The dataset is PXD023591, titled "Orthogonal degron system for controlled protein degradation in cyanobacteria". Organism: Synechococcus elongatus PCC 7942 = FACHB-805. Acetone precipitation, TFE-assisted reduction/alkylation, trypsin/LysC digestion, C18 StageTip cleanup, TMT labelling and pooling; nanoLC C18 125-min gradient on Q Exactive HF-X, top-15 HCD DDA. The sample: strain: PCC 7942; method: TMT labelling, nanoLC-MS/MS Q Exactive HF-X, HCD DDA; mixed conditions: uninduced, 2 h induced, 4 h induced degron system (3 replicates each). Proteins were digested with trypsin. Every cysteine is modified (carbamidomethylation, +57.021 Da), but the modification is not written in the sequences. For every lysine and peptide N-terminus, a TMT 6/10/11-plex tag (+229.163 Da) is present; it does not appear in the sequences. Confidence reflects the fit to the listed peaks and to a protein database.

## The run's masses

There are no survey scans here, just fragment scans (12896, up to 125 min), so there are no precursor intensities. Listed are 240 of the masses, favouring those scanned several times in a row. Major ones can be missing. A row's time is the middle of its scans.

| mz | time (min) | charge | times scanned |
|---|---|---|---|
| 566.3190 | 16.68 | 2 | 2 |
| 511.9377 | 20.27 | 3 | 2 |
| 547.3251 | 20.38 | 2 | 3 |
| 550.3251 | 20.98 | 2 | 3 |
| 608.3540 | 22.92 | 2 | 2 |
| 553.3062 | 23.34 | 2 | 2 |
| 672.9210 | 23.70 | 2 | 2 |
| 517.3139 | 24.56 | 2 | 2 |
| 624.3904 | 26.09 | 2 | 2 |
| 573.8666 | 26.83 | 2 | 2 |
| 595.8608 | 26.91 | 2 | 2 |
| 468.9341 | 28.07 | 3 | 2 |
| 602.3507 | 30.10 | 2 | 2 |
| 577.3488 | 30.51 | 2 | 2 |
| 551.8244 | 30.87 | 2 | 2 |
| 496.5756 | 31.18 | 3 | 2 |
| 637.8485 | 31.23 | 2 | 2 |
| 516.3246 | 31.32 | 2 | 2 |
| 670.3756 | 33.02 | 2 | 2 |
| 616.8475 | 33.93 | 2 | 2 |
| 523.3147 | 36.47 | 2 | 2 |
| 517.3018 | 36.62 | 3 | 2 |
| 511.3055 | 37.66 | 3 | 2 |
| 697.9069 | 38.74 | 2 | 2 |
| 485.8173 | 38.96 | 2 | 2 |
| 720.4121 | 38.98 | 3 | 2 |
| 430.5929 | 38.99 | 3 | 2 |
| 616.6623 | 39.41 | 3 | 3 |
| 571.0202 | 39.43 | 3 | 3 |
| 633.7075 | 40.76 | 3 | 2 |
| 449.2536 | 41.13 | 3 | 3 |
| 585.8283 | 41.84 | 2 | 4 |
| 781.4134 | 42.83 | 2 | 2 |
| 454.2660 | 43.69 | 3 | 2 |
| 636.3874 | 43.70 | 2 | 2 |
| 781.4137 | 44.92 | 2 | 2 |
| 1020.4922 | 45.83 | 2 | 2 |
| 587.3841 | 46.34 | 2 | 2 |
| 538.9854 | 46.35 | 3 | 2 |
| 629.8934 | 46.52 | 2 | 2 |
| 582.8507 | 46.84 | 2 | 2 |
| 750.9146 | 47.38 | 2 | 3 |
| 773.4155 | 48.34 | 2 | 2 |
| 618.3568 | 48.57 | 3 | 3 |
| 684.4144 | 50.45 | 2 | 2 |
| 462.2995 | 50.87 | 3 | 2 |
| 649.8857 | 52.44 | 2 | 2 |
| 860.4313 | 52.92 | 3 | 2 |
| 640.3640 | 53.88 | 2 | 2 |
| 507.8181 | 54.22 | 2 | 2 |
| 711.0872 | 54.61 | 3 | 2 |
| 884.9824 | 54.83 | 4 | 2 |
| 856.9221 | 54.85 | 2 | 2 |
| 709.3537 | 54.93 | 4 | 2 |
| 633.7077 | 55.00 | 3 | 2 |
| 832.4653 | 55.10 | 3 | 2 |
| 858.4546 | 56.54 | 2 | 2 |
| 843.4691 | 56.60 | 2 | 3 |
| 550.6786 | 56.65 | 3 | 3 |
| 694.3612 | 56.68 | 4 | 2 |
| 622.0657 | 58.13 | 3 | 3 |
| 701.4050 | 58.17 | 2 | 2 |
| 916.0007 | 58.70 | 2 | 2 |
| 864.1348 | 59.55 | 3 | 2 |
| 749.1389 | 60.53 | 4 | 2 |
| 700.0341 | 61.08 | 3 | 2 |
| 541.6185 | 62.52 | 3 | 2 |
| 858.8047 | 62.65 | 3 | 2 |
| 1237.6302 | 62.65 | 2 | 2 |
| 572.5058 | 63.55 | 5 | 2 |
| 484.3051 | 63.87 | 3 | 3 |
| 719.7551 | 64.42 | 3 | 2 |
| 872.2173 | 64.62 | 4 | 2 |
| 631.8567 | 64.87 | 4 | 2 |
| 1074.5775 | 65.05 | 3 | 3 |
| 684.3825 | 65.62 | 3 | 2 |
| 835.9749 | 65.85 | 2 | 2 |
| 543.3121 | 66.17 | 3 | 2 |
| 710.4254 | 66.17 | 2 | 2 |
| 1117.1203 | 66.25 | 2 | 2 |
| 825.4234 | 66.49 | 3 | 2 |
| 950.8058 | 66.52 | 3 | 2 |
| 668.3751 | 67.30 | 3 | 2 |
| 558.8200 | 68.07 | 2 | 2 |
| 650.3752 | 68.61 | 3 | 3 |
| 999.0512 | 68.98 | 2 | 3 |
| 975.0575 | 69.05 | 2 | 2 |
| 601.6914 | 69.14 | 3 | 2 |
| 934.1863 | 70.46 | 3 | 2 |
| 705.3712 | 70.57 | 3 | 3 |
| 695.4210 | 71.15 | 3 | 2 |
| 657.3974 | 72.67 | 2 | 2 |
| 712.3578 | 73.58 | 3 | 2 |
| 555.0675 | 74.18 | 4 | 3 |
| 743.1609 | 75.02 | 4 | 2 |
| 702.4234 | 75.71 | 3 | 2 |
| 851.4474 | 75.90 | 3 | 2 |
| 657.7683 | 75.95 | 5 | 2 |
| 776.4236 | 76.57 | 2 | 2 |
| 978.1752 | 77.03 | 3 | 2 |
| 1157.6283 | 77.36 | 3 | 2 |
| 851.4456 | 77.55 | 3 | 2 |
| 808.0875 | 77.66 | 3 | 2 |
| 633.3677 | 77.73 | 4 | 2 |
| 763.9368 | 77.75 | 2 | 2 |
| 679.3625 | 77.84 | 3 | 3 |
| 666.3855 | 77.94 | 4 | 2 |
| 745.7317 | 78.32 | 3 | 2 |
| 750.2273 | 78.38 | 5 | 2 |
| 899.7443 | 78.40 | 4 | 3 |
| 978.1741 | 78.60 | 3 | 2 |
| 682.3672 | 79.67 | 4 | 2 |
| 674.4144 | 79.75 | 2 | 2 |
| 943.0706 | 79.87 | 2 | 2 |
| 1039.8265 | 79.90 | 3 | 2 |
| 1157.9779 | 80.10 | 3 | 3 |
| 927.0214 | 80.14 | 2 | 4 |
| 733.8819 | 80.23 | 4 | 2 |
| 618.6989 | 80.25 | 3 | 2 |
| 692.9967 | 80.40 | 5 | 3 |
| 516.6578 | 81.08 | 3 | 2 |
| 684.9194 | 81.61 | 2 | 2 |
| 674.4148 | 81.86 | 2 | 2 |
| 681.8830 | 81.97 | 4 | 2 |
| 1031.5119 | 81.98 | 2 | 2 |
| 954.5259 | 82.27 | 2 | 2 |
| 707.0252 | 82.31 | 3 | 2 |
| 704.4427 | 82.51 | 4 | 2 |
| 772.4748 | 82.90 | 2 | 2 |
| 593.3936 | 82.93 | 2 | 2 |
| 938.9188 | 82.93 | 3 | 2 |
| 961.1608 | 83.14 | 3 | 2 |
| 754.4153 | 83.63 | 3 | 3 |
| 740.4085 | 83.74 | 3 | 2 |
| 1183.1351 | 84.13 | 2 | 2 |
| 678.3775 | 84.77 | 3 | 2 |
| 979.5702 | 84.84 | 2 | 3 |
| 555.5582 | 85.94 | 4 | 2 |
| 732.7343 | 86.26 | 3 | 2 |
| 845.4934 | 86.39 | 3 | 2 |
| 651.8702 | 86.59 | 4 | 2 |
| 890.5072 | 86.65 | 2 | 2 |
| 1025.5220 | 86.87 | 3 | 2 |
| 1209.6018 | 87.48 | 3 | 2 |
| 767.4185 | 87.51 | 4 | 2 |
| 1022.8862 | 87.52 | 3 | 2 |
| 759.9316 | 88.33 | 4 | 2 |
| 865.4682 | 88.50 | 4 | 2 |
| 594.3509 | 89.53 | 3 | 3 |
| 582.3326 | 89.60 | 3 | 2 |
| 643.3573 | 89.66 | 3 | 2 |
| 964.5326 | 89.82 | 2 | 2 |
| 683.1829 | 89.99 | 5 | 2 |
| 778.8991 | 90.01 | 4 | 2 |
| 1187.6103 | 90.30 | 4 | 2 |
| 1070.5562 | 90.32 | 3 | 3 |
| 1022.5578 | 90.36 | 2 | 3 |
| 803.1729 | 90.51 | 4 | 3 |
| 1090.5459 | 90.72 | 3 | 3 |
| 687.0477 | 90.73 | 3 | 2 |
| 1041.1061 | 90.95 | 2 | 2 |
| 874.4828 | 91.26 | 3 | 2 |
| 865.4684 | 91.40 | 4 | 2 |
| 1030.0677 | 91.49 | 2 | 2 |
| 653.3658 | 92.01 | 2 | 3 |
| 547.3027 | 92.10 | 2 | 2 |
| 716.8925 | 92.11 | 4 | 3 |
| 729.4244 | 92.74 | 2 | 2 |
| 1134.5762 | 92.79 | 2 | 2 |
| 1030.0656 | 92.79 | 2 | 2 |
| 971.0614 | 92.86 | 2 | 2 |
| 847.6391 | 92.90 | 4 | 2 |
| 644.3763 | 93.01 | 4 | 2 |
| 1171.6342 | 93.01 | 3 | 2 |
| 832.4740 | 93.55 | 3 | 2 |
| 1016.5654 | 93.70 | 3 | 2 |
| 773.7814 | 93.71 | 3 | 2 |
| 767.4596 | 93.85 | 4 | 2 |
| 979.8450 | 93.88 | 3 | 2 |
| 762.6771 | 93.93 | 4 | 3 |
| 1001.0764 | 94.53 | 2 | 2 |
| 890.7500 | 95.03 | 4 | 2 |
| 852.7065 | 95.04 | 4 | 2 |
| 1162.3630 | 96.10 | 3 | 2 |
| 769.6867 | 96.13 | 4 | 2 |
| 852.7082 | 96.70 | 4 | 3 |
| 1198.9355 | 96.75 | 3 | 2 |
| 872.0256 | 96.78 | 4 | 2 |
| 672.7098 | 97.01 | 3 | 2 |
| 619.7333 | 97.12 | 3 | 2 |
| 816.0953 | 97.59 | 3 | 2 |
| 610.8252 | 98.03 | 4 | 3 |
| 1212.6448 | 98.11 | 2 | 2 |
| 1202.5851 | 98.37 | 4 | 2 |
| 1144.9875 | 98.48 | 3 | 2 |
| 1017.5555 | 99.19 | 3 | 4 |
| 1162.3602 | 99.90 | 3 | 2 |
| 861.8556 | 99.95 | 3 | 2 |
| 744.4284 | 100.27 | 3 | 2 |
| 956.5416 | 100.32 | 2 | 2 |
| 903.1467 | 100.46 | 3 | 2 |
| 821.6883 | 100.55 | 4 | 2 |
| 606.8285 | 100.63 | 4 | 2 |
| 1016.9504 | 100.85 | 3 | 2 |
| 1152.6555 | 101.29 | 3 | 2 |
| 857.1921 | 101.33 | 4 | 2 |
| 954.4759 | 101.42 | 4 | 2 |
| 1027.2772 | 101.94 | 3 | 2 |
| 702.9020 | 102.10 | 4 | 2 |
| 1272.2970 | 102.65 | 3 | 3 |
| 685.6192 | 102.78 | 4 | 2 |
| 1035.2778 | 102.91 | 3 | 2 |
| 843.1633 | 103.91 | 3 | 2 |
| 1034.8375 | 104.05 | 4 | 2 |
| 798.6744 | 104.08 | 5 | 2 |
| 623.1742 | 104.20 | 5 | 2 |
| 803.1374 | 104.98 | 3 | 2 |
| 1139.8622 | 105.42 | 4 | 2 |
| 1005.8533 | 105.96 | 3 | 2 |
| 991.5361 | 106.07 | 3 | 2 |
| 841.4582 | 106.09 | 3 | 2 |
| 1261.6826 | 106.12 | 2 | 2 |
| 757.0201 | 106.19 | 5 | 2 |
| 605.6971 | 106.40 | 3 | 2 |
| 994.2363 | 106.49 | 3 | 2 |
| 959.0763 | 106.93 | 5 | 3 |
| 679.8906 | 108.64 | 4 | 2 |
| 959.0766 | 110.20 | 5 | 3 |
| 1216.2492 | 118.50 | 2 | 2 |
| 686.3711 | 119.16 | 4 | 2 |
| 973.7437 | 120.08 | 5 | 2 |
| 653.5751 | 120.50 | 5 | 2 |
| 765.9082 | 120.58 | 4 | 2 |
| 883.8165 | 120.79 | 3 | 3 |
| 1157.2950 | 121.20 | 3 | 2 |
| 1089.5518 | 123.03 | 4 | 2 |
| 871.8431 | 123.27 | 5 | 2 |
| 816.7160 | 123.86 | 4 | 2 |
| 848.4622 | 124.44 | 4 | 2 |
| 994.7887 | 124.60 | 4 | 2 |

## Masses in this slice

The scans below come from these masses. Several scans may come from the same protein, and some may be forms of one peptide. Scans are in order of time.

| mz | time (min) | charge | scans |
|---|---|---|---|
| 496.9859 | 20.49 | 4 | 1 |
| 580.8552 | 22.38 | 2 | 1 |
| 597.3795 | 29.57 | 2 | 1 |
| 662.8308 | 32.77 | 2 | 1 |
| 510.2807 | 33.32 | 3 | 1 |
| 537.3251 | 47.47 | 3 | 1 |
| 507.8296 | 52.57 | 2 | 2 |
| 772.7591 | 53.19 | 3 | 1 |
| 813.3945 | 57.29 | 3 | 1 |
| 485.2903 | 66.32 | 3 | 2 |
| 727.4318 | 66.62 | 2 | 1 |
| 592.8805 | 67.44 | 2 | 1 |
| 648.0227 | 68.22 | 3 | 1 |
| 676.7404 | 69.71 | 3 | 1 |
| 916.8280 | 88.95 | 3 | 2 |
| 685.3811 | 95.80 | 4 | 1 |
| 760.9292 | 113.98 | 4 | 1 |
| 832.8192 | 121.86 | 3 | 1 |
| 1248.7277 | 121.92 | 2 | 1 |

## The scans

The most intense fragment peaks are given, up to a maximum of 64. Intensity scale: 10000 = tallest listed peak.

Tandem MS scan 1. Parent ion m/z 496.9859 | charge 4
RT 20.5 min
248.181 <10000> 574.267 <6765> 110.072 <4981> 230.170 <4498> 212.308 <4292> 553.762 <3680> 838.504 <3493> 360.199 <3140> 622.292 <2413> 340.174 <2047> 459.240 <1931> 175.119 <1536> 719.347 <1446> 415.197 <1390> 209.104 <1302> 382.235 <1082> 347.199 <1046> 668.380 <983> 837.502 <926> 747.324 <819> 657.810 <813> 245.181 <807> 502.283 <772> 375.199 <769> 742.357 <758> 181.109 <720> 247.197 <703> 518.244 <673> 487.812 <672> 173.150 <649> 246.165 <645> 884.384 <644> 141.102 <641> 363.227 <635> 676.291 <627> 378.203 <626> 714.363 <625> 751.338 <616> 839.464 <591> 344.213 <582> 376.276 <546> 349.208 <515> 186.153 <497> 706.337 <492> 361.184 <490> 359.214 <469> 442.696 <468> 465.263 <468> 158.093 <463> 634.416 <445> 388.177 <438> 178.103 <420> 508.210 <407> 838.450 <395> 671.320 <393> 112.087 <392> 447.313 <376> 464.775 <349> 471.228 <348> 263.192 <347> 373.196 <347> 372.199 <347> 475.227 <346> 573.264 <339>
Fragment matches:
y1 +R	175.119
y3 +QG	360.199
y4 +D	475.227
y5 +F	622.292
y6 +P	719.347
y8²⁺ +CR	518.244
y9²⁺ +A	553.762
y10³⁺ +H	415.197
y11²⁺ +A	657.810
y12²⁺ +P	706.337
y12³⁺	471.228
b1 +N	344.213
b2 +D	459.240
b3 +D	574.267
b4 +P	671.320
b5 +A	742.357
y1-NH3	158.093
a5	714.363
int ACR	388.177
Imm-H	110.072
Imm-R-NH3	112.087
cleaved tag	230.170
Possible sequences:
* NDDPAHACRPFDQGR 0.99

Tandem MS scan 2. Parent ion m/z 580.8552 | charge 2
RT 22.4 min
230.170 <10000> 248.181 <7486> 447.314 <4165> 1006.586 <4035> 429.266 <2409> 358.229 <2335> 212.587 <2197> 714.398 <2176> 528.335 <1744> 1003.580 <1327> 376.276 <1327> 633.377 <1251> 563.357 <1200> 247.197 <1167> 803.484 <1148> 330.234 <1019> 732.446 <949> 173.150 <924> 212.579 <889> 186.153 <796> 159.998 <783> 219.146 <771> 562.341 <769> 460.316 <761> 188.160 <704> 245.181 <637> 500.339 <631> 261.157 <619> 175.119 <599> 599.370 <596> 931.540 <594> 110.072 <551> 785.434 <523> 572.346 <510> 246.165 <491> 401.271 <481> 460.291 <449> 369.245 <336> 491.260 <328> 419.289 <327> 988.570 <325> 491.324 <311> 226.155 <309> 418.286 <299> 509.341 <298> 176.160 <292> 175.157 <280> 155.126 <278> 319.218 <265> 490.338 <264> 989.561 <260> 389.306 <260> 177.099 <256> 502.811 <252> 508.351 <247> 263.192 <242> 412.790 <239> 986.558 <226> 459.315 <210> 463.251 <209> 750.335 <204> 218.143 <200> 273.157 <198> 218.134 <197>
Fragment matches:
y1 +K	376.276
y2 +A	447.314
y3 +D	562.341
y4 +A	633.377
y5 +V	732.446
y6 +A	803.484
b1 +Q	358.229
b2 +A	429.266
b3 +V	528.335
b4 +A	599.370
b5 +D	714.398
b6 +A	785.434
a1	330.234
a2	401.271
a3	500.339
parent-NH3²⁺	572.346
cleaved tag	230.170
Possible sequences:
* QAVADAK 0.99

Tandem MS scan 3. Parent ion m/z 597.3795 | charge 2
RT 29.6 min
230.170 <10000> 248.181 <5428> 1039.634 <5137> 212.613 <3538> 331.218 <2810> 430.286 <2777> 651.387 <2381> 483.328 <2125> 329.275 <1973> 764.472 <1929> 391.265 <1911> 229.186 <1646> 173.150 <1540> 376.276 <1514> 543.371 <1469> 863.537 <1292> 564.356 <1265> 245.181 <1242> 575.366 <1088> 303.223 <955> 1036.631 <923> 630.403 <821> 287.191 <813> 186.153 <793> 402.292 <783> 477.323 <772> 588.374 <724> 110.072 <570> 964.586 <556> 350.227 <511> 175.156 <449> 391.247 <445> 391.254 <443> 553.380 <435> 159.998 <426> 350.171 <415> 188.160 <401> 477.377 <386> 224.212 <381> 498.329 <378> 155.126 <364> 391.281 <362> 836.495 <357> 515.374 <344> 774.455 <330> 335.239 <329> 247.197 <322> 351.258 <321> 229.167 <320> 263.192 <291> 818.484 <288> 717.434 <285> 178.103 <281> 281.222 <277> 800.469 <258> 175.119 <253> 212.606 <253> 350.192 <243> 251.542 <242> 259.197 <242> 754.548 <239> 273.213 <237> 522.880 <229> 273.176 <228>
Fragment matches:
y1 +K	376.276
y2 +T	477.323
y3 +S	564.356
y4 +S	651.387
y5 +I	764.472
y6 +V	863.537
b1 +T	331.218
b2 +V	430.286
b3 +I	543.371
b4 +S	630.403
b5 +S	717.434
b6 +T	818.484
b6-H2O	800.469
a1	303.223
a2	402.292
a3	515.374
parent-H2O²⁺	588.374
cleaved tag	230.170
Possible sequences:
* TVISSTK 0.99

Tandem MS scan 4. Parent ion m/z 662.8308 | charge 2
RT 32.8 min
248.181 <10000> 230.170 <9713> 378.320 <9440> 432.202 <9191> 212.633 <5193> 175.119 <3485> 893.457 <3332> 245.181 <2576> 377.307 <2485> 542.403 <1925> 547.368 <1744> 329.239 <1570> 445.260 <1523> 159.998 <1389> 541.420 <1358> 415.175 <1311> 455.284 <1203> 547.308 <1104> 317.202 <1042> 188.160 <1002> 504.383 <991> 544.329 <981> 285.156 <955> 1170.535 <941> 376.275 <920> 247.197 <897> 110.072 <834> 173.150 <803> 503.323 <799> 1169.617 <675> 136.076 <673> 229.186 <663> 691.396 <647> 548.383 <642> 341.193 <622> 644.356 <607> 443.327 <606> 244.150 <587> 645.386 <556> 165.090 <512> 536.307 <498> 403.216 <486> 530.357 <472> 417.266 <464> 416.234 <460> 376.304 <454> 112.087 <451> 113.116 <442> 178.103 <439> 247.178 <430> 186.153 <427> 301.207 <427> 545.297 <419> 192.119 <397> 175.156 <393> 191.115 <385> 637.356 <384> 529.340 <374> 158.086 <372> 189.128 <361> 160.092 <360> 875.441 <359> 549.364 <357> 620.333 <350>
Fragment matches:
y1 +R	175.119
y3 +PC	432.202
b1 +S	317.202
b2 +Q	445.260
b3 +V	544.329
b4 +F	691.396
b6 +SD	893.457
y3-NH3	415.175
b6-H2O	875.441
a2	417.266
Imm-R-NH3	112.087
cleaved tag	230.170
Possible sequences:
* SQVFSDPCR 0.99

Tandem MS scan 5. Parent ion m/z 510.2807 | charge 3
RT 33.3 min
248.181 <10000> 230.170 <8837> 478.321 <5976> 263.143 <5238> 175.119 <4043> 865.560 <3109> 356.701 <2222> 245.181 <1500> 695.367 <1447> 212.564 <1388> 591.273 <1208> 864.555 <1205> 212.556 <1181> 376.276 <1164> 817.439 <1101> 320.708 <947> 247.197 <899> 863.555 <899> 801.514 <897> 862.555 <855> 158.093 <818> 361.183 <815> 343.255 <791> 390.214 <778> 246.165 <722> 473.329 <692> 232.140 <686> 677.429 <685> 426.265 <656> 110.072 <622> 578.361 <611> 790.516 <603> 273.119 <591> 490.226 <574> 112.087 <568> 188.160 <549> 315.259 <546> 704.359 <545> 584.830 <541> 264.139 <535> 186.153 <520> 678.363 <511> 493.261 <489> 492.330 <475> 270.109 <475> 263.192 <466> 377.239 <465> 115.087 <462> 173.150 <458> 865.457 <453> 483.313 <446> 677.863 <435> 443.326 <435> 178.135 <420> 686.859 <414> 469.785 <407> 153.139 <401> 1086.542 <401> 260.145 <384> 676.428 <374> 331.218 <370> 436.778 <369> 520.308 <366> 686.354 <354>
Fragment matches:
y1 +R	175.119
y3 +AD	361.183
y4 +E	490.226
y5 +T	591.273
y6 +L	704.359
y7 +L	817.439
y10 +PGD	1086.542
b5²⁺	356.701
b7²⁺ +LL	469.785
b8²⁺ +T	520.308
b9²⁺ +E	584.830
b11²⁺ +AD	677.863
y1-NH3	158.093
y2-NH3	273.119
b2-NH3	426.265
b5-NH3	695.367
int PGD	270.109
Imm-R-NH3	112.087
cleaved tag	230.170
b11²⁺ isotope	678.363
Possible sequences:
* GRPGDLLTEADR 0.99

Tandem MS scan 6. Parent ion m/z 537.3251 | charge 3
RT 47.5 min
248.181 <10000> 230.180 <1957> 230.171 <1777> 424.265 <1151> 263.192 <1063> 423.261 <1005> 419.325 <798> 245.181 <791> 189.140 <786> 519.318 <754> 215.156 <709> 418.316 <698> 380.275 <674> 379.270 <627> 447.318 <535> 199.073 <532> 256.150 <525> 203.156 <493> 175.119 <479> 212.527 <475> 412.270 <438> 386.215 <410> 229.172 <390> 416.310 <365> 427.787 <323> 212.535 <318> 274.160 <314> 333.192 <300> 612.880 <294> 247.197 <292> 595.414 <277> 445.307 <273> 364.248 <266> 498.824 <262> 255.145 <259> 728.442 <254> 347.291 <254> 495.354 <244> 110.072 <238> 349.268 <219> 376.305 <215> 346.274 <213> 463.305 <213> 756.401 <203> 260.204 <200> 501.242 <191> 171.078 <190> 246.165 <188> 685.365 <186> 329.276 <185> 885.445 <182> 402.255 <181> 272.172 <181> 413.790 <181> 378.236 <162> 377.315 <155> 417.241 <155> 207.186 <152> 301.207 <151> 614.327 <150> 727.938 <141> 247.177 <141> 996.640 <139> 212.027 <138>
Fragment matches:
y1 +R	175.119
y2 +P	272.172
y3 +N	386.215
y4 +D	501.242
y5 +I	614.327
y6 +A	685.365
y7 +A	756.401
y8 +E	885.445
b5²⁺	427.787
b6²⁺ +A	463.305
b7 +A	996.640
b7²⁺	498.824
b9²⁺ +ID	612.880
y2-NH3	255.145
b3-NH3	595.414
cleaved tag	230.171
Possible sequences:
* RLIIEAAIDNPR 0.90

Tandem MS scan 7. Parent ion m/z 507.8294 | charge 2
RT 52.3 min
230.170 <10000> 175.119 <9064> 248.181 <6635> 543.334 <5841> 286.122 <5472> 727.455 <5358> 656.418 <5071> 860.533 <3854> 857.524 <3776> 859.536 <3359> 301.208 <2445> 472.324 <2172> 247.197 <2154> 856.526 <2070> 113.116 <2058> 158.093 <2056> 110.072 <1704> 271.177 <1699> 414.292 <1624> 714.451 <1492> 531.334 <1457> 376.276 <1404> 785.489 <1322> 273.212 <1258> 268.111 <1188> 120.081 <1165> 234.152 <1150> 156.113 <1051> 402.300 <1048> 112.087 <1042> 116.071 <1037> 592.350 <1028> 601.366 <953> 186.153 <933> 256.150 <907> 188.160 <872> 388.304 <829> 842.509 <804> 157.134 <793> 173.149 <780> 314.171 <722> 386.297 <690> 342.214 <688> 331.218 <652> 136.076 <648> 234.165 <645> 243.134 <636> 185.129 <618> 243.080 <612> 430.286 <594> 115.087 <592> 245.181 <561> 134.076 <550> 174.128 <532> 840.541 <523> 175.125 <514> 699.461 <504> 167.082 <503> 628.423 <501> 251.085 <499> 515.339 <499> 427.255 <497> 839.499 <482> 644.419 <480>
Fragment matches:
y1 +R	175.119
y4 +LAL	472.324
y5 +E	601.366
y6 +I	714.451
b1 +A	301.208
b2 +I	414.292
b3 +E	543.334
b4 +L	656.418
b5 +A	727.455
b6 +L	840.541
y1-NH3	158.093
y2-NH3	271.177
y3-NH3	342.214
a1	273.212
a2	386.297
a3	515.339
a4	628.423
a5	699.461
int ELA	314.171
int IELA	427.255
Imm-R-NH3	112.087
cleaved tag	230.170
Possible sequences:
* AIELALR 0.99

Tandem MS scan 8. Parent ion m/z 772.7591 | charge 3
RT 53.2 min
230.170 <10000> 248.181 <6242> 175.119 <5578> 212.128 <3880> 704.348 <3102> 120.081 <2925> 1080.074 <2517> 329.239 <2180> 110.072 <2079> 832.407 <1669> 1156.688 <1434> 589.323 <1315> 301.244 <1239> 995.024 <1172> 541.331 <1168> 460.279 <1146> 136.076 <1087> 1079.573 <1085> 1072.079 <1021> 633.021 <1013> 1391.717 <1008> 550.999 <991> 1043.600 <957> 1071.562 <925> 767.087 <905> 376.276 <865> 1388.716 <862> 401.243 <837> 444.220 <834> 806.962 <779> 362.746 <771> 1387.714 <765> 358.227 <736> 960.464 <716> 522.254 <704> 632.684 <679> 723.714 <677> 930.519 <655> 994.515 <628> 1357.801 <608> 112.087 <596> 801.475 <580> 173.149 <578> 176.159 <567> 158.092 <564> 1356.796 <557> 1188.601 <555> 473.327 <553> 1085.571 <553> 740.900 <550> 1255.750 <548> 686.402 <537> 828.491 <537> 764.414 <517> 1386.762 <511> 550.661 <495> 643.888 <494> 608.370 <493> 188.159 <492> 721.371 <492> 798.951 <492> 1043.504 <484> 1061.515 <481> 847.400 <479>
Fragment matches:
y1 +R	175.119
y4 +GPD	444.220
y5 +K	801.475
y5²⁺	401.243
y6 +E	930.519
y7 +L	1043.600
y8 +L	1156.688
y9 +V	1255.750
y10 +T	1356.796
y12²⁺ +QQ	806.962
y15²⁺ +MED	994.515
b1 +V	329.239
b2 +M	460.279
b3 +E	589.323
b4 +D	704.348
b5 +Q	832.407
b6 +Q	960.464
b7 +T	1061.515
b10 +VLL	1386.762
y1-NH3	158.092
b7-H2O	1043.504
a1	301.244
parent-NH3³⁺	767.087
Imm-R-NH3	112.087
cleaved tag	230.170
y15²⁺ isotope	995.024
y10 isotope	1357.801
Possible sequences:
* VMEDQQTVLLEKGPDR 0.99

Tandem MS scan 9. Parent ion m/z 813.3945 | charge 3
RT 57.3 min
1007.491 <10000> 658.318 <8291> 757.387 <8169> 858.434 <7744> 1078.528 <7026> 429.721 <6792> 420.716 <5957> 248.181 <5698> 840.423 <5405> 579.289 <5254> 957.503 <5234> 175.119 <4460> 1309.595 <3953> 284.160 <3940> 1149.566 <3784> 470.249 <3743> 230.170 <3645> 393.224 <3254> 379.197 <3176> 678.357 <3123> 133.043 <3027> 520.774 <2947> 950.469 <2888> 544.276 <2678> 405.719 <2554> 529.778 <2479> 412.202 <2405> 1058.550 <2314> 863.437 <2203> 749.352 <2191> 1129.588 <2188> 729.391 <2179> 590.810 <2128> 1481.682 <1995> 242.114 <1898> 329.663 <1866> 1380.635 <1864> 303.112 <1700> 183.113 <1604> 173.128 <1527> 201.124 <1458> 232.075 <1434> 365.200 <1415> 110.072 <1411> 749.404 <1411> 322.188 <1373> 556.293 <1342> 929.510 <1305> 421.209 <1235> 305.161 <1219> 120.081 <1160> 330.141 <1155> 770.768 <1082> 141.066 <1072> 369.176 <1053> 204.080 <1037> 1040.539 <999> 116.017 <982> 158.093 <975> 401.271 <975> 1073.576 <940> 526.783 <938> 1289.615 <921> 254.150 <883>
Fragment matches:
y1 +R	175.119
y2 +F	322.188
y3 +A	393.224
y5 +GE	579.289
y6 +V	678.357
y8 +NA	863.437
y9 +S	950.469
y10 +G	1007.491
y11 +A	1078.528
y12 +A	1149.566
y13 +C	1309.595
y14 +A	1380.635
y15 +T	1481.682
b3 +GPC	544.276
b4 +N	658.318
b5 +V	757.387
b6 +T	858.434
b7 +V	957.503
b8 +T	1058.550
b9 +A	1129.588
b10 +C	1289.615
y1-NH3	158.093
y2-NH3	305.161
b6-H2O	840.423
b8-H2O	1040.539
a5	729.391
a7	929.510
int VT-CO	173.128
int VT-H2O	183.113
int VT	201.124
int AC-CO	204.080
int AC	232.075
int ACA	303.112
int AGSN	330.141
Imm-F	120.081
Imm-C(cam)	133.043
cleaved tag	230.170
Possible sequences:
* GPCNVTVTACAAGSNAVGEAFR 0.99

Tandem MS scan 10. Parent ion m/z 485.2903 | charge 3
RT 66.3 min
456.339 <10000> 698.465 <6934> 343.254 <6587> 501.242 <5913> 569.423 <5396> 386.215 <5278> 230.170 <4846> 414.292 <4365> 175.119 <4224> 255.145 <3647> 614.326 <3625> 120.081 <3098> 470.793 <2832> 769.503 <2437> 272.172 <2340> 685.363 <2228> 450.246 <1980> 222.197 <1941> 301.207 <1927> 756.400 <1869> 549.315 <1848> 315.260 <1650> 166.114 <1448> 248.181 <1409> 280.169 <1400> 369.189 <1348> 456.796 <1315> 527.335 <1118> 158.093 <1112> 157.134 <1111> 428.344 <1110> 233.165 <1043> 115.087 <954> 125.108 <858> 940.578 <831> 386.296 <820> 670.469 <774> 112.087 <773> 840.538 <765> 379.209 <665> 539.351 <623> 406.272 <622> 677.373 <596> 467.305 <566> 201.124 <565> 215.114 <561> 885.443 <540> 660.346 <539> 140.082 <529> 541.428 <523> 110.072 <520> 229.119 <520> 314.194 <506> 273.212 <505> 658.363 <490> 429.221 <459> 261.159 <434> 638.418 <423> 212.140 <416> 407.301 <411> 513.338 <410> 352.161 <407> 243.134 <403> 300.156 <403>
Against scan 6, this peptide measures about 156.10 Da lighter. Shared peaks include scan 6's y1, y2, y3, y4, y5, y6, y7 and y8. Shifted by that mass: scan 6's b7 to 840.538 (b6 here).
Fragment matches:
y1 +R	175.119
y2 +P	272.172
y3 +N	386.215
y4 +D	501.242
y5 +I	614.326
y6 +A	685.363
y7 +A	756.400
y8 +E	885.443
b1 +L	343.254
b2 +I	456.339
b3 +I	569.423
b4 +E	698.465
b5 +A	769.503
b6 +A	840.538
y1-NH3	158.093
y2-NH3	255.145
y3-NH3	369.189
a1	315.260
a2	428.344
a3	541.428
a4	670.469
int ID-CO	201.124
int ID	229.119
int IE	243.134
int AID	300.156
Imm-R-NH3	112.087
cleaved tag	230.170
Possible sequences:
* LIIEAAIDNPR 0.99

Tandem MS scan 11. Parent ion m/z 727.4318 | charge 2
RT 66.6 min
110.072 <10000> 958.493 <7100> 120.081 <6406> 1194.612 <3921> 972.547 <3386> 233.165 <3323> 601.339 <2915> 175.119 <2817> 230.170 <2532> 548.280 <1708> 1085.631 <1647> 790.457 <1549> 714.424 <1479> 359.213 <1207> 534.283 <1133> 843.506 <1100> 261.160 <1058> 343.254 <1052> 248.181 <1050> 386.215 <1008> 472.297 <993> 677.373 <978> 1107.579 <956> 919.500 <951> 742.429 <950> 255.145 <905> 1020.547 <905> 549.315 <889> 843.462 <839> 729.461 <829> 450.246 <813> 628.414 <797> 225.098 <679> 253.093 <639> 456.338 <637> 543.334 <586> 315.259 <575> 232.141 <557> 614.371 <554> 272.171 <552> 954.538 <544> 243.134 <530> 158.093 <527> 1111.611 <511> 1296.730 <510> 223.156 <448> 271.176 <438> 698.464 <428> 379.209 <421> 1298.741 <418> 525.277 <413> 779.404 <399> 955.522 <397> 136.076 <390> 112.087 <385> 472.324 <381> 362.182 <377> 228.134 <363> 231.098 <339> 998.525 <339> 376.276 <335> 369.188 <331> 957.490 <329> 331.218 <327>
Same neutral mass as scan 10, at another charge and at about the same time. The peaks in common include scan 10's b1, b2, b4, y1, y2 and y3.
Fragment matches:
y1 +R	175.119
y2 +P	272.171
y3 +N	386.215
y9	998.525
y10 +I	1111.611
b1 +L	343.254
b2 +I	456.338
b4 +IE	698.464
y1-NH3	158.093
y2-NH3	255.145
y3-NH3	369.188
a1	315.259
Imm-R-NH3	112.087
cleaved tag	230.170
Possible sequences:
* LIIEAAIDNPR 0.90
Probable second peptide in the scan: EIELEDHIENTGVALIR [z=3] - b2 472.297, y4 472.324, b3 601.339, y6 628.414, b4 714.424, y7 729.461, b5 843.462, y8 843.506, b6 958.493, y9 972.547, y10 1085.631

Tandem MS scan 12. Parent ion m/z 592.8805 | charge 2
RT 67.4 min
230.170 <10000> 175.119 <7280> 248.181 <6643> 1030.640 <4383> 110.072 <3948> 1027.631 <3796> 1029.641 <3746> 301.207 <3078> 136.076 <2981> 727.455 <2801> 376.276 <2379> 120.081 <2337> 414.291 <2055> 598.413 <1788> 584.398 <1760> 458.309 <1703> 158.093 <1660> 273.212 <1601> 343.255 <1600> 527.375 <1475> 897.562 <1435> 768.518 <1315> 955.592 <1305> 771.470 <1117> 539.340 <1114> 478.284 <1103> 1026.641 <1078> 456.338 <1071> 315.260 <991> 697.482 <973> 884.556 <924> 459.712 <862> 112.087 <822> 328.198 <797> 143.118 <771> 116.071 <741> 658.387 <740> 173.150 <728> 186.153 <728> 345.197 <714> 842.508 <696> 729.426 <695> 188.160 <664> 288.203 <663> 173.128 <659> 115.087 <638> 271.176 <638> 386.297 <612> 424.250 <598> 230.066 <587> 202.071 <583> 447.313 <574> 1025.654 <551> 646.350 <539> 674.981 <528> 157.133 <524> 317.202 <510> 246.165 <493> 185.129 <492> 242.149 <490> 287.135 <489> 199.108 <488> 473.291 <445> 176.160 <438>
Fragment matches:
y1 +R	175.119
y6	729.426
y7 +I	842.508
b1 +L	343.255
b2 +I	456.338
b3 +Q	584.398
b4 +L	697.482
b5 +A	768.518
y1-NH3	158.093
y2-NH3	287.135
a1	315.260
Imm-R-NH3	112.087
cleaved tag	230.170
Possible sequences:
* LIQLALER 0.95

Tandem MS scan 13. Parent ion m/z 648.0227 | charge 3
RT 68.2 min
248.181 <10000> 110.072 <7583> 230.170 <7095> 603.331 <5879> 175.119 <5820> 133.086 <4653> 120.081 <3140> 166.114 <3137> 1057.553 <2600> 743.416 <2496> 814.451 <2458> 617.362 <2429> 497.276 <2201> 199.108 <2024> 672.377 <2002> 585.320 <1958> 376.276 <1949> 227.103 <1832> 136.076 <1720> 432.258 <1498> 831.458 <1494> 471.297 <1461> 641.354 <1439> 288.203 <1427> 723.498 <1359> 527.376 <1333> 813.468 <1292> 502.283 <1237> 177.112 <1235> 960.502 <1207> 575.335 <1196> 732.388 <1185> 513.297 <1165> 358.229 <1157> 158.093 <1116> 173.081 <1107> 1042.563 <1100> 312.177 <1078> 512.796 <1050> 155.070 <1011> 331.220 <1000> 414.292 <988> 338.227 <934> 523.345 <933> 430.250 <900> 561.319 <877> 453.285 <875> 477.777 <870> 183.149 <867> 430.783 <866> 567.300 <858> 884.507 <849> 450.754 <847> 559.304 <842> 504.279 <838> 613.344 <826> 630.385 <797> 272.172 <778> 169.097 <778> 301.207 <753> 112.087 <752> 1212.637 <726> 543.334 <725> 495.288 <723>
Fragment matches:
y1 +R	175.119
y2 +R	331.220
y2²⁺	166.114
y8²⁺	450.754
b1 +A	301.207
b2 +E	430.250
b3 +L	543.334
b4 +E	672.377
b5 +A	743.416
b6 +A	814.451
b8 +LD	1042.563
y1-NH3	158.093
y5-NH3	613.344
Imm-R-NH3	112.087
cleaved tag	230.170
Possible sequences:
* AELEAALDQAAALDRR 0.98

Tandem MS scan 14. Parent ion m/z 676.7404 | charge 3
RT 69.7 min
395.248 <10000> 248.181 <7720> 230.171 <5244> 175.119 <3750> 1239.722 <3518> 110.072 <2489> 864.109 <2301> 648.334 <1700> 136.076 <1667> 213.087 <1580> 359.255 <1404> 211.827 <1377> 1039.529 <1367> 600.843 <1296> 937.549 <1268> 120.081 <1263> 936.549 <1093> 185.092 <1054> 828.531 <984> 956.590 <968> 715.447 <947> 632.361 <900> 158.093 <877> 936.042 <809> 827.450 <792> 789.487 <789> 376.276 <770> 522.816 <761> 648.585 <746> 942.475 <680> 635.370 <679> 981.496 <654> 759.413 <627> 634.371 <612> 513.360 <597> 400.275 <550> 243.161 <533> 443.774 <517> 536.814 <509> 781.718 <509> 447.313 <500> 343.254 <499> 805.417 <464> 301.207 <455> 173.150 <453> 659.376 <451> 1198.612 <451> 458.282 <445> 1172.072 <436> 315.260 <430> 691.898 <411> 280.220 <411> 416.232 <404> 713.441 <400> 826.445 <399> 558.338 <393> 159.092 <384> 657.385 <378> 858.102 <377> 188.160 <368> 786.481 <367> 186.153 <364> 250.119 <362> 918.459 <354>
Fragment matches:
y1 +R	175.119
y6	715.447
y7 +L	828.531
y8 +Q	956.590
y10 +PW	1239.722
b3 +KSD	789.487
b3²⁺	395.248
b4²⁺ +P	443.774
b5²⁺ +W	536.814
b6²⁺ +Q	600.843
b7²⁺ +L	657.385
y1-NH3	158.093
b8-H2O²⁺	691.898
Imm-W	159.092
cleaved tag	230.171
Possible sequences:
* KSDPWQLSVQLLR 0.99

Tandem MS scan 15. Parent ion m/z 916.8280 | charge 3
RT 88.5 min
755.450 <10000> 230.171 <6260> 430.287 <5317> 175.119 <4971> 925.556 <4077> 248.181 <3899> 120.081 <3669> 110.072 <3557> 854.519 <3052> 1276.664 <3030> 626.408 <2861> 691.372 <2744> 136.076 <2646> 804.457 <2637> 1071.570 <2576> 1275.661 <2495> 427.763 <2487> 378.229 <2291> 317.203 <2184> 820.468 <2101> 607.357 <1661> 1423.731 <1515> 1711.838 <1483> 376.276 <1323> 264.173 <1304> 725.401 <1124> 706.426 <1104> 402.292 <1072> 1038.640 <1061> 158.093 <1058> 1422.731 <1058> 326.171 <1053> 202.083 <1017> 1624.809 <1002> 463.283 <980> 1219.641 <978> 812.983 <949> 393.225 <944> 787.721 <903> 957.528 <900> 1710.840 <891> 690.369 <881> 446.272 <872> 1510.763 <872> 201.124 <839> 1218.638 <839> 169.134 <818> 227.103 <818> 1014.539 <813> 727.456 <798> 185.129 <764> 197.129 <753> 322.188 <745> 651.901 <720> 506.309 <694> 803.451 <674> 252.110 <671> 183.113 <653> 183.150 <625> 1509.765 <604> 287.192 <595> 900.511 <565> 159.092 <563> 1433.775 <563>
Fragment matches:
y1 +R	175.119
y2 +F	322.188
y3 +A	393.225
y4 +L	506.309
y5 +T	607.357
y6 +V	706.426
y7 +N	820.468
y8 +H	957.528
y10 +GG	1071.570
y11 +F	1218.638
y12 +G	1275.661
y13 +F	1422.731
y14 +S	1509.765
y16 +SN	1710.840
b1 +S	317.203
b2 +L	430.287
b4 +PV	626.408
b5 +E	755.450
b6 +V	854.519
b7 +A	925.556
b8 +L	1038.640
y1-NH3	158.093
a2	402.292
a5	727.456
int PV-CO	169.134
int LS-H2O	183.113
int AL	185.129
int PV	197.129
int LS	201.124
int SN	202.083
int HN	252.110
int PVE	326.171
Imm-H	110.072
Imm-F	120.081
cleaved tag	230.171
y11 isotope	1219.641
y12 isotope	1276.664
y13 isotope	1423.731
y14 isotope	1510.763
y16 isotope	1711.838
Possible sequences:
* SLPVEVALSNSFGFGGHNVTLAFR 0.99

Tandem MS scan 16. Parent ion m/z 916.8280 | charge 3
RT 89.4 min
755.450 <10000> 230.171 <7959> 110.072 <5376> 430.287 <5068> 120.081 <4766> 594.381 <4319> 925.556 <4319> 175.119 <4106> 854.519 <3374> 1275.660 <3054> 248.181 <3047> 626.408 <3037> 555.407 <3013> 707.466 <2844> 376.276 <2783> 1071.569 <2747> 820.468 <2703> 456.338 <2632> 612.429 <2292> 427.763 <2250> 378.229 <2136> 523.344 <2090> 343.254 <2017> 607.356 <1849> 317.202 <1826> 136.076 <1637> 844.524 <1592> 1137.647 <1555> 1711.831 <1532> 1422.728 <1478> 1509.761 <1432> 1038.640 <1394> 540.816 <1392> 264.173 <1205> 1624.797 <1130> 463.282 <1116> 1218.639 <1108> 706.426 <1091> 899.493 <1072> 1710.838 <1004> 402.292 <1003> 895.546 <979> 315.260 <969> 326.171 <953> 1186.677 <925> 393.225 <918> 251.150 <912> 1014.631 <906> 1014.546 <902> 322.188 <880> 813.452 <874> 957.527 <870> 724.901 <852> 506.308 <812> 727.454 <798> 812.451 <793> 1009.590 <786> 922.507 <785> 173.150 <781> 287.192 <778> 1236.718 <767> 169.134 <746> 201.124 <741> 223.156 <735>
Same precursor as scan 15. Shared peaks include that scan's y7, y8, y10, y11, y12, y13, y14 and y16.
Fragment matches:
y1 +R	175.119
y2 +F	322.188
y3 +A	393.225
y4 +L	506.308
y5 +T	607.356
y6 +V	706.426
y7 +N	820.468
y8 +H	957.527
y9 +G	1014.546
y10 +G	1071.569
y11 +F	1218.639
y12 +G	1275.660
y13 +F	1422.728
y14 +S	1509.761
y16 +SN	1710.838
b1 +S	317.202
b2 +L	430.287
b4 +PV	626.408
b5 +E	755.450
b6 +V	854.519
b7 +A	925.556
b8 +L	1038.640
a2	402.292
a5	727.454
int LS	201.124
int PVE	326.171
Imm-H	110.072
Imm-F	120.081
cleaved tag	230.171
y16 isotope	1711.831
Possible sequences:
* SLPVEVALSNSFGFGGHNVTLAFR 0.99
Probable second peptide in the scan: ILVGPGENAGVVDLGDGLHLAFK [z=3] - y1 376.276, b2 456.338, y2 523.344, b3 555.407, y3 594.381, b4 612.429, y4 707.466, y5 844.524, b7 895.546, b8 1009.590, y7 1014.631, b10 1137.647, y9 1186.677, b11 1236.718

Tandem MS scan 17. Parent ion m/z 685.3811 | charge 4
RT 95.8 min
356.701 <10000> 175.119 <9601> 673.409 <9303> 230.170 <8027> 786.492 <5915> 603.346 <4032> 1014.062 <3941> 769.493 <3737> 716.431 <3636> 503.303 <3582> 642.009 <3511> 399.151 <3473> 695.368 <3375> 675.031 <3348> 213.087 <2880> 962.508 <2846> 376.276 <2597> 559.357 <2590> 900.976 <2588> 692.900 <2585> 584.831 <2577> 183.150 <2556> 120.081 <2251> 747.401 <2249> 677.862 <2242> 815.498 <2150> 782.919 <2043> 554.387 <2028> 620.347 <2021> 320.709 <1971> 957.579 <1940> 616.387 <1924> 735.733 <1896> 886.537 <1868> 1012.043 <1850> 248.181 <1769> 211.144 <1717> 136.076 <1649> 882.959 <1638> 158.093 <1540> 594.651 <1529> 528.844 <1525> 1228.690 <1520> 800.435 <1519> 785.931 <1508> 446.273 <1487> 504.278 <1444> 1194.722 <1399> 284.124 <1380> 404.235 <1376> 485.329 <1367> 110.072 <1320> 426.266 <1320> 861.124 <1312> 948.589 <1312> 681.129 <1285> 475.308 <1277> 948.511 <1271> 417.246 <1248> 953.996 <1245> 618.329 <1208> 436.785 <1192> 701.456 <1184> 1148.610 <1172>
Relative to scan 5, this peptide measures about 1209.68 Da heavier. Recurring here: scan 5's b5²⁺, b9²⁺, b11²⁺ and y1.
Fragment matches:
y1 +R	175.119
y3 +LE	417.246
y5 +SV	603.346
y6 +L	716.431
y7 +V	815.498
y8 +A	886.537
y9 +A	957.579
y12 +AAE	1228.690
y13²⁺ +R	692.900
y15²⁺ +AD	785.931
y17²⁺ +TE	900.976
y19²⁺ +LL	1014.062
y22²⁺ +PGD	1148.610
b5²⁺	356.701
b9²⁺	584.831
b10²⁺ +A	620.347
b11²⁺ +D	677.862
b12³⁺ +R	504.278
b15³⁺ +AAE	594.651
b16³⁺ +A	618.329
b17²⁺ +A	962.508
b17³⁺	642.009
b18²⁺ +V	1012.043
b18³⁺	675.031
y1-NH3	158.093
y18-H2O²⁺	948.511
b2-NH3	426.266
b5-NH3	695.368
b6-H2O²⁺	404.235
b12-NH3²⁺	747.401
b13-NH3²⁺	782.919
b15-NH3²⁺	882.959
b17-NH3²⁺	953.996
parent-NH3⁴⁺	681.129
cleaved tag	230.170
Possible sequences:
* GRPGDLLTEADRAAEAAVLSVLER 0.99
Probable second peptide in the scan: SSVIGLIGTAPDADPVKFPLNTPILIASR [z=5] - y4 446.273, b3 503.303, y5 559.357, b4 616.387, b5 673.409, y7 769.493, b6 786.492, y11 1194.722

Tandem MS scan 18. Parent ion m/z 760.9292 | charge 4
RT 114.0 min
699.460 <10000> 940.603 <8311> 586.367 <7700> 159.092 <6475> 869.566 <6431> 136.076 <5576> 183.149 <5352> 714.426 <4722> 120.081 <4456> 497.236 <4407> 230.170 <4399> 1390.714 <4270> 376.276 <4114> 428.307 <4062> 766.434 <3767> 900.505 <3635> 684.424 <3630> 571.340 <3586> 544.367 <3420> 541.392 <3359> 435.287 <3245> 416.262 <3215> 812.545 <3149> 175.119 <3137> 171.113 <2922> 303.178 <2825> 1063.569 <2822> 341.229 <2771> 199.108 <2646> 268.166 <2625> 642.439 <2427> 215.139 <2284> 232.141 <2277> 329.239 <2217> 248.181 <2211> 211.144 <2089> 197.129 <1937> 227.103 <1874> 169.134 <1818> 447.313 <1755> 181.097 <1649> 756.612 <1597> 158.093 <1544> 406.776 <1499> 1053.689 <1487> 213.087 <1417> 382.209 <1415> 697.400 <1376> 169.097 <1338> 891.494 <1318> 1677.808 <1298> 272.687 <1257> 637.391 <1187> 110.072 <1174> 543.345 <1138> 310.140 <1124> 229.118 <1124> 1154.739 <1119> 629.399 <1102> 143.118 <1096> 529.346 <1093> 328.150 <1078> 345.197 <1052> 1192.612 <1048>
Fragment matches:
y1 +R	175.119
y2 +G	232.141
y3 +A	303.178
y4 +L	416.262
y5 +L	529.346
y6 +G	586.367
y7 +Q	714.426
y8 +W	900.505
y9 +Y	1063.569
y10 +E	1192.612
y12 +PT	1390.714
b1 +V	329.239
b2 +V	428.307
b3 +I	541.392
b4 +T	642.439
b5 +G	699.460
b6 +L	812.545
b7 +G	869.566
b8 +A	940.603
b9 +I	1053.689
b10 +T	1154.739
y1-NH3	158.093
y7-NH3	697.400
int GL-CO	143.118
int GL	171.113
int TP-H2O	181.097
int PI-CO	183.149
int IT-H2O	197.129
int TP	199.108
int PI	211.144
int DP	213.087
int IT	215.139
int PIG	268.166
int PTE-H2O	310.140
int PTE	328.150
int PIGN	382.209
int PIGND	497.236
Imm-Y	136.076
Imm-W	159.092
cleaved tag	230.170
Possible sequences:
* VVITGLGAITPIGNDPTEYWQGLLAGR 0.90

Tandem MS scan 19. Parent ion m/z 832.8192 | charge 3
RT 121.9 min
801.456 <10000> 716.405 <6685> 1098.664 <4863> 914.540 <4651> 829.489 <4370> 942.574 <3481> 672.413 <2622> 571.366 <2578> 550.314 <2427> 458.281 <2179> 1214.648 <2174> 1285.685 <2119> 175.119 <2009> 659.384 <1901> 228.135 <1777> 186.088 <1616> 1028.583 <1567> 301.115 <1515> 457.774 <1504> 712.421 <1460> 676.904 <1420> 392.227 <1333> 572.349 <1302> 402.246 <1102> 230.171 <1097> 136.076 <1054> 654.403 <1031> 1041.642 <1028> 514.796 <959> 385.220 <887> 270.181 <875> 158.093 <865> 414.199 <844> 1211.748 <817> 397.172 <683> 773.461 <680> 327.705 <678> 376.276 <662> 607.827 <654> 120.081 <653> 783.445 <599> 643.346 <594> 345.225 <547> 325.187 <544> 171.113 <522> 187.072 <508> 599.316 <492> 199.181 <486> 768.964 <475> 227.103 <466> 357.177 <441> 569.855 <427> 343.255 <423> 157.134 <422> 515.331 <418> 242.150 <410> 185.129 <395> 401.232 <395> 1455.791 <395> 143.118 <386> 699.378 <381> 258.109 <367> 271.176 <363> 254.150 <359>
Fragment matches:
y1 +R	175.119
y3 +GL	345.225
y4 +G	402.246
y5 +I	515.331
y6 +G	572.349
y7 +S	659.384
y8 +G	716.405
y9 +I	829.489
y10 +L	942.574
y11 +V	1041.642
y12 +G	1098.664
y13 +I	1211.748
b1 +L	343.255
b2 +D	458.281
b3 +I	571.366
b4 +T	672.413
b5 +E	801.456
b6 +L	914.540
b7 +N	1028.583
b9 +AD	1214.648
b10 +A	1285.685
b12 +IG	1455.791
y1-NH3	158.093
y2-NH3	271.176
y4-NH3	385.220
y8-NH3	699.378
b4-H2O	654.403
b5-H2O	783.445
a5	773.461
int IG-CO	143.118
int AI-CO	157.134
int IG	171.113
int AI	185.129
int NA	186.088
int AD	187.072
int LN	228.135
int AIG	242.150
int ADA	258.109
int IGV	270.181
int NAD	301.115
int ELN	357.177
int LNAD	414.199
cleaved tag	230.171
Possible sequences:
* LDITELNADAIGVLIGSGIGGLR 0.99

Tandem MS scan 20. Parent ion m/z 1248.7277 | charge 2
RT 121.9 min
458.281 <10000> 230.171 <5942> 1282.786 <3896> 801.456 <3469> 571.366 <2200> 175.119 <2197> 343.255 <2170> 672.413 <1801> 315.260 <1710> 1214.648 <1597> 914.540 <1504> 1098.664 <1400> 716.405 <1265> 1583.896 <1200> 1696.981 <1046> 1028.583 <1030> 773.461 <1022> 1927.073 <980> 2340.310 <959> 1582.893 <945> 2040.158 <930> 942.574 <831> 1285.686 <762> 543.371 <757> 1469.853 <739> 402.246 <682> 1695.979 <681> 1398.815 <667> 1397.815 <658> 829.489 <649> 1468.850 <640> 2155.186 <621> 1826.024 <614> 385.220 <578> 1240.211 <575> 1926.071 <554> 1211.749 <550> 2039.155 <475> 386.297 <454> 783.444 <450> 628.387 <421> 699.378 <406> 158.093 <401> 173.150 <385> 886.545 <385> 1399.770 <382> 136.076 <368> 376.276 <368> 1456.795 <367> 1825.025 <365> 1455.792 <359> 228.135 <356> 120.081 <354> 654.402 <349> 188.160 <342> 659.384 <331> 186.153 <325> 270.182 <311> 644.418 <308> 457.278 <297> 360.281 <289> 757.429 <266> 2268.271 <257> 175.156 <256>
The same neutral mass as scan 19, at another charge and at about the same time. Shared peaks include that scan's y1, y4, y7, y8, y9, y10, y12 and y13.
Fragment matches:
y1 +R	175.119
y4 +GGL	402.246
y7 +SGI	659.384
y8 +G	716.405
y9 +I	829.489
y10 +L	942.574
y12 +GV	1098.664
y13 +I	1211.749
y14 +A	1282.786
y15 +D	1397.815
y16 +A	1468.850
y17 +N	1582.893
y18 +L	1695.979
y19 +E	1825.025
y20 +T	1926.071
y21 +I	2039.155
b1 +L	343.255
b2 +D	458.281
b3 +I	571.366
b4 +T	672.413
b5 +E	801.456
b6 +L	914.540
b7 +N	1028.583
b9 +AD	1214.648
b10 +A	1285.686
b12 +IG	1455.792
y1-NH3	158.093
y4-NH3	385.220
y8-NH3	699.378
b4-H2O	654.402
b5-H2O	783.444
a1	315.260
a3	543.371
a4	644.418
a5	773.461
a6	886.545
parent-NH3²⁺	1240.211
int LN	228.135
int IGV	270.182
cleaved tag	230.171
y15 isotope	1398.815
b12 isotope	1456.795
y16 isotope	1469.853
y17 isotope	1583.896
y18 isotope	1696.981
y19 isotope	1826.024
y20 isotope	1927.073
y21 isotope	2040.158
Possible sequences:
* LDITELNADAIGVLIGSGIGGLR 0.90

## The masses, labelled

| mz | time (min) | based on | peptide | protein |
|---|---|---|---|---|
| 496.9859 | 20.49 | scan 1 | NDDPAHACRPFDQGR | 3-oxoacyl-[acyl-carrier-protein] synthase 2 (Q31QV0) |
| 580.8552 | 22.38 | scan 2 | QAVADAK | 3-oxoacyl-[acyl-carrier-protein] synthase 2 (Q31QV0) |
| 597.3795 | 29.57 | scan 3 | TVISSTK | 3-oxoacyl-[acyl-carrier-protein] synthase 2 (Q31QV0) |
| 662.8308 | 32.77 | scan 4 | SQVFSDPCR | ddl |
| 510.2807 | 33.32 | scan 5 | GRPGDLLTEADR | Inositol-1-monophosphatase (Q31K07) |
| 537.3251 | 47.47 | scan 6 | RLIIEAAIDNPR | ddl |
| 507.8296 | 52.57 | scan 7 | AIELALR | 3-oxoacyl-[acyl-carrier-protein] synthase 2 (Q31QV0) |
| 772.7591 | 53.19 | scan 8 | VMEDQQTVLLEKGPDR | 3-oxoacyl-[acyl-carrier-protein] synthase 2 (Q31QV0) |
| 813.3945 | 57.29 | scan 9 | GPCNVTVTACAAGSNAVGEAFR | 3-oxoacyl-[acyl-carrier-protein] synthase 2 (Q31QV0) |
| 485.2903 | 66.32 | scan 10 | LIIEAAIDNPR | ddl |
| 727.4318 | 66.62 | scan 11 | LIIEAAIDNPR | ddl |
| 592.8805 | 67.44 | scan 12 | LIQLALER | ddl |
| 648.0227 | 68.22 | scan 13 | AELEAALDQAAALDRR | ddl |
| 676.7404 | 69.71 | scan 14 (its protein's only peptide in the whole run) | KSDPWQLSVQLLR | Cyclic nucleotide-binding domain (cNMP-BD) protein (Q31NU6) (rests on one peptide) |
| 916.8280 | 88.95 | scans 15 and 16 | SLPVEVALSNSFGFGGHNVTLAFR | 3-oxoacyl-[acyl-carrier-protein] synthase 2 (Q31QV0) |
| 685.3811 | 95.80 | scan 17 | GRPGDLLTEADRAAEAAVLSVLER | Inositol-1-monophosphatase (Q31K07) |
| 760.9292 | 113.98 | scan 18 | VVITGLGAITPIGNDPTEYWQGLLAGR | 3-oxoacyl-[acyl-carrier-protein] synthase 2 (Q31QV0) |
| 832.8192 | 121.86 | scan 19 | LDITELNADAIGVLIGSGIGGLR | 3-oxoacyl-[acyl-carrier-protein] synthase 2 (Q31QV0) |
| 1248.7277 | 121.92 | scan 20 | LDITELNADAIGVLIGSGIGGLR | 3-oxoacyl-[acyl-carrier-protein] synthase 2 (Q31QV0) |

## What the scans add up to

- Scans 1, 2, 3, 7, 8, 9, 15, 16, 18, 19 and 20: 9 peptides of 3-oxoacyl-[acyl-carrier-protein] synthase 2 (Synpcc7942_0537, Q31QV0). These scans cover residues 9-35, 87-132, 158-179, 216-230, 286-292, 333-339 and 390-413 of its 417 residues.
- Scans 4, 6, 10, 11, 12 and 13: 5 peptides of D-alanine--D-alanine ligase (ddl, Q31KL4). These scans cover residues 152-160, 196-222 and 340-347 of its 347 residues.
- Scans 5 and 17: 2 peptides of Inositol-1-monophosphatase (Synpcc7942_2582, Q31K07). These scans cover residues 41-64 of its 273 residues.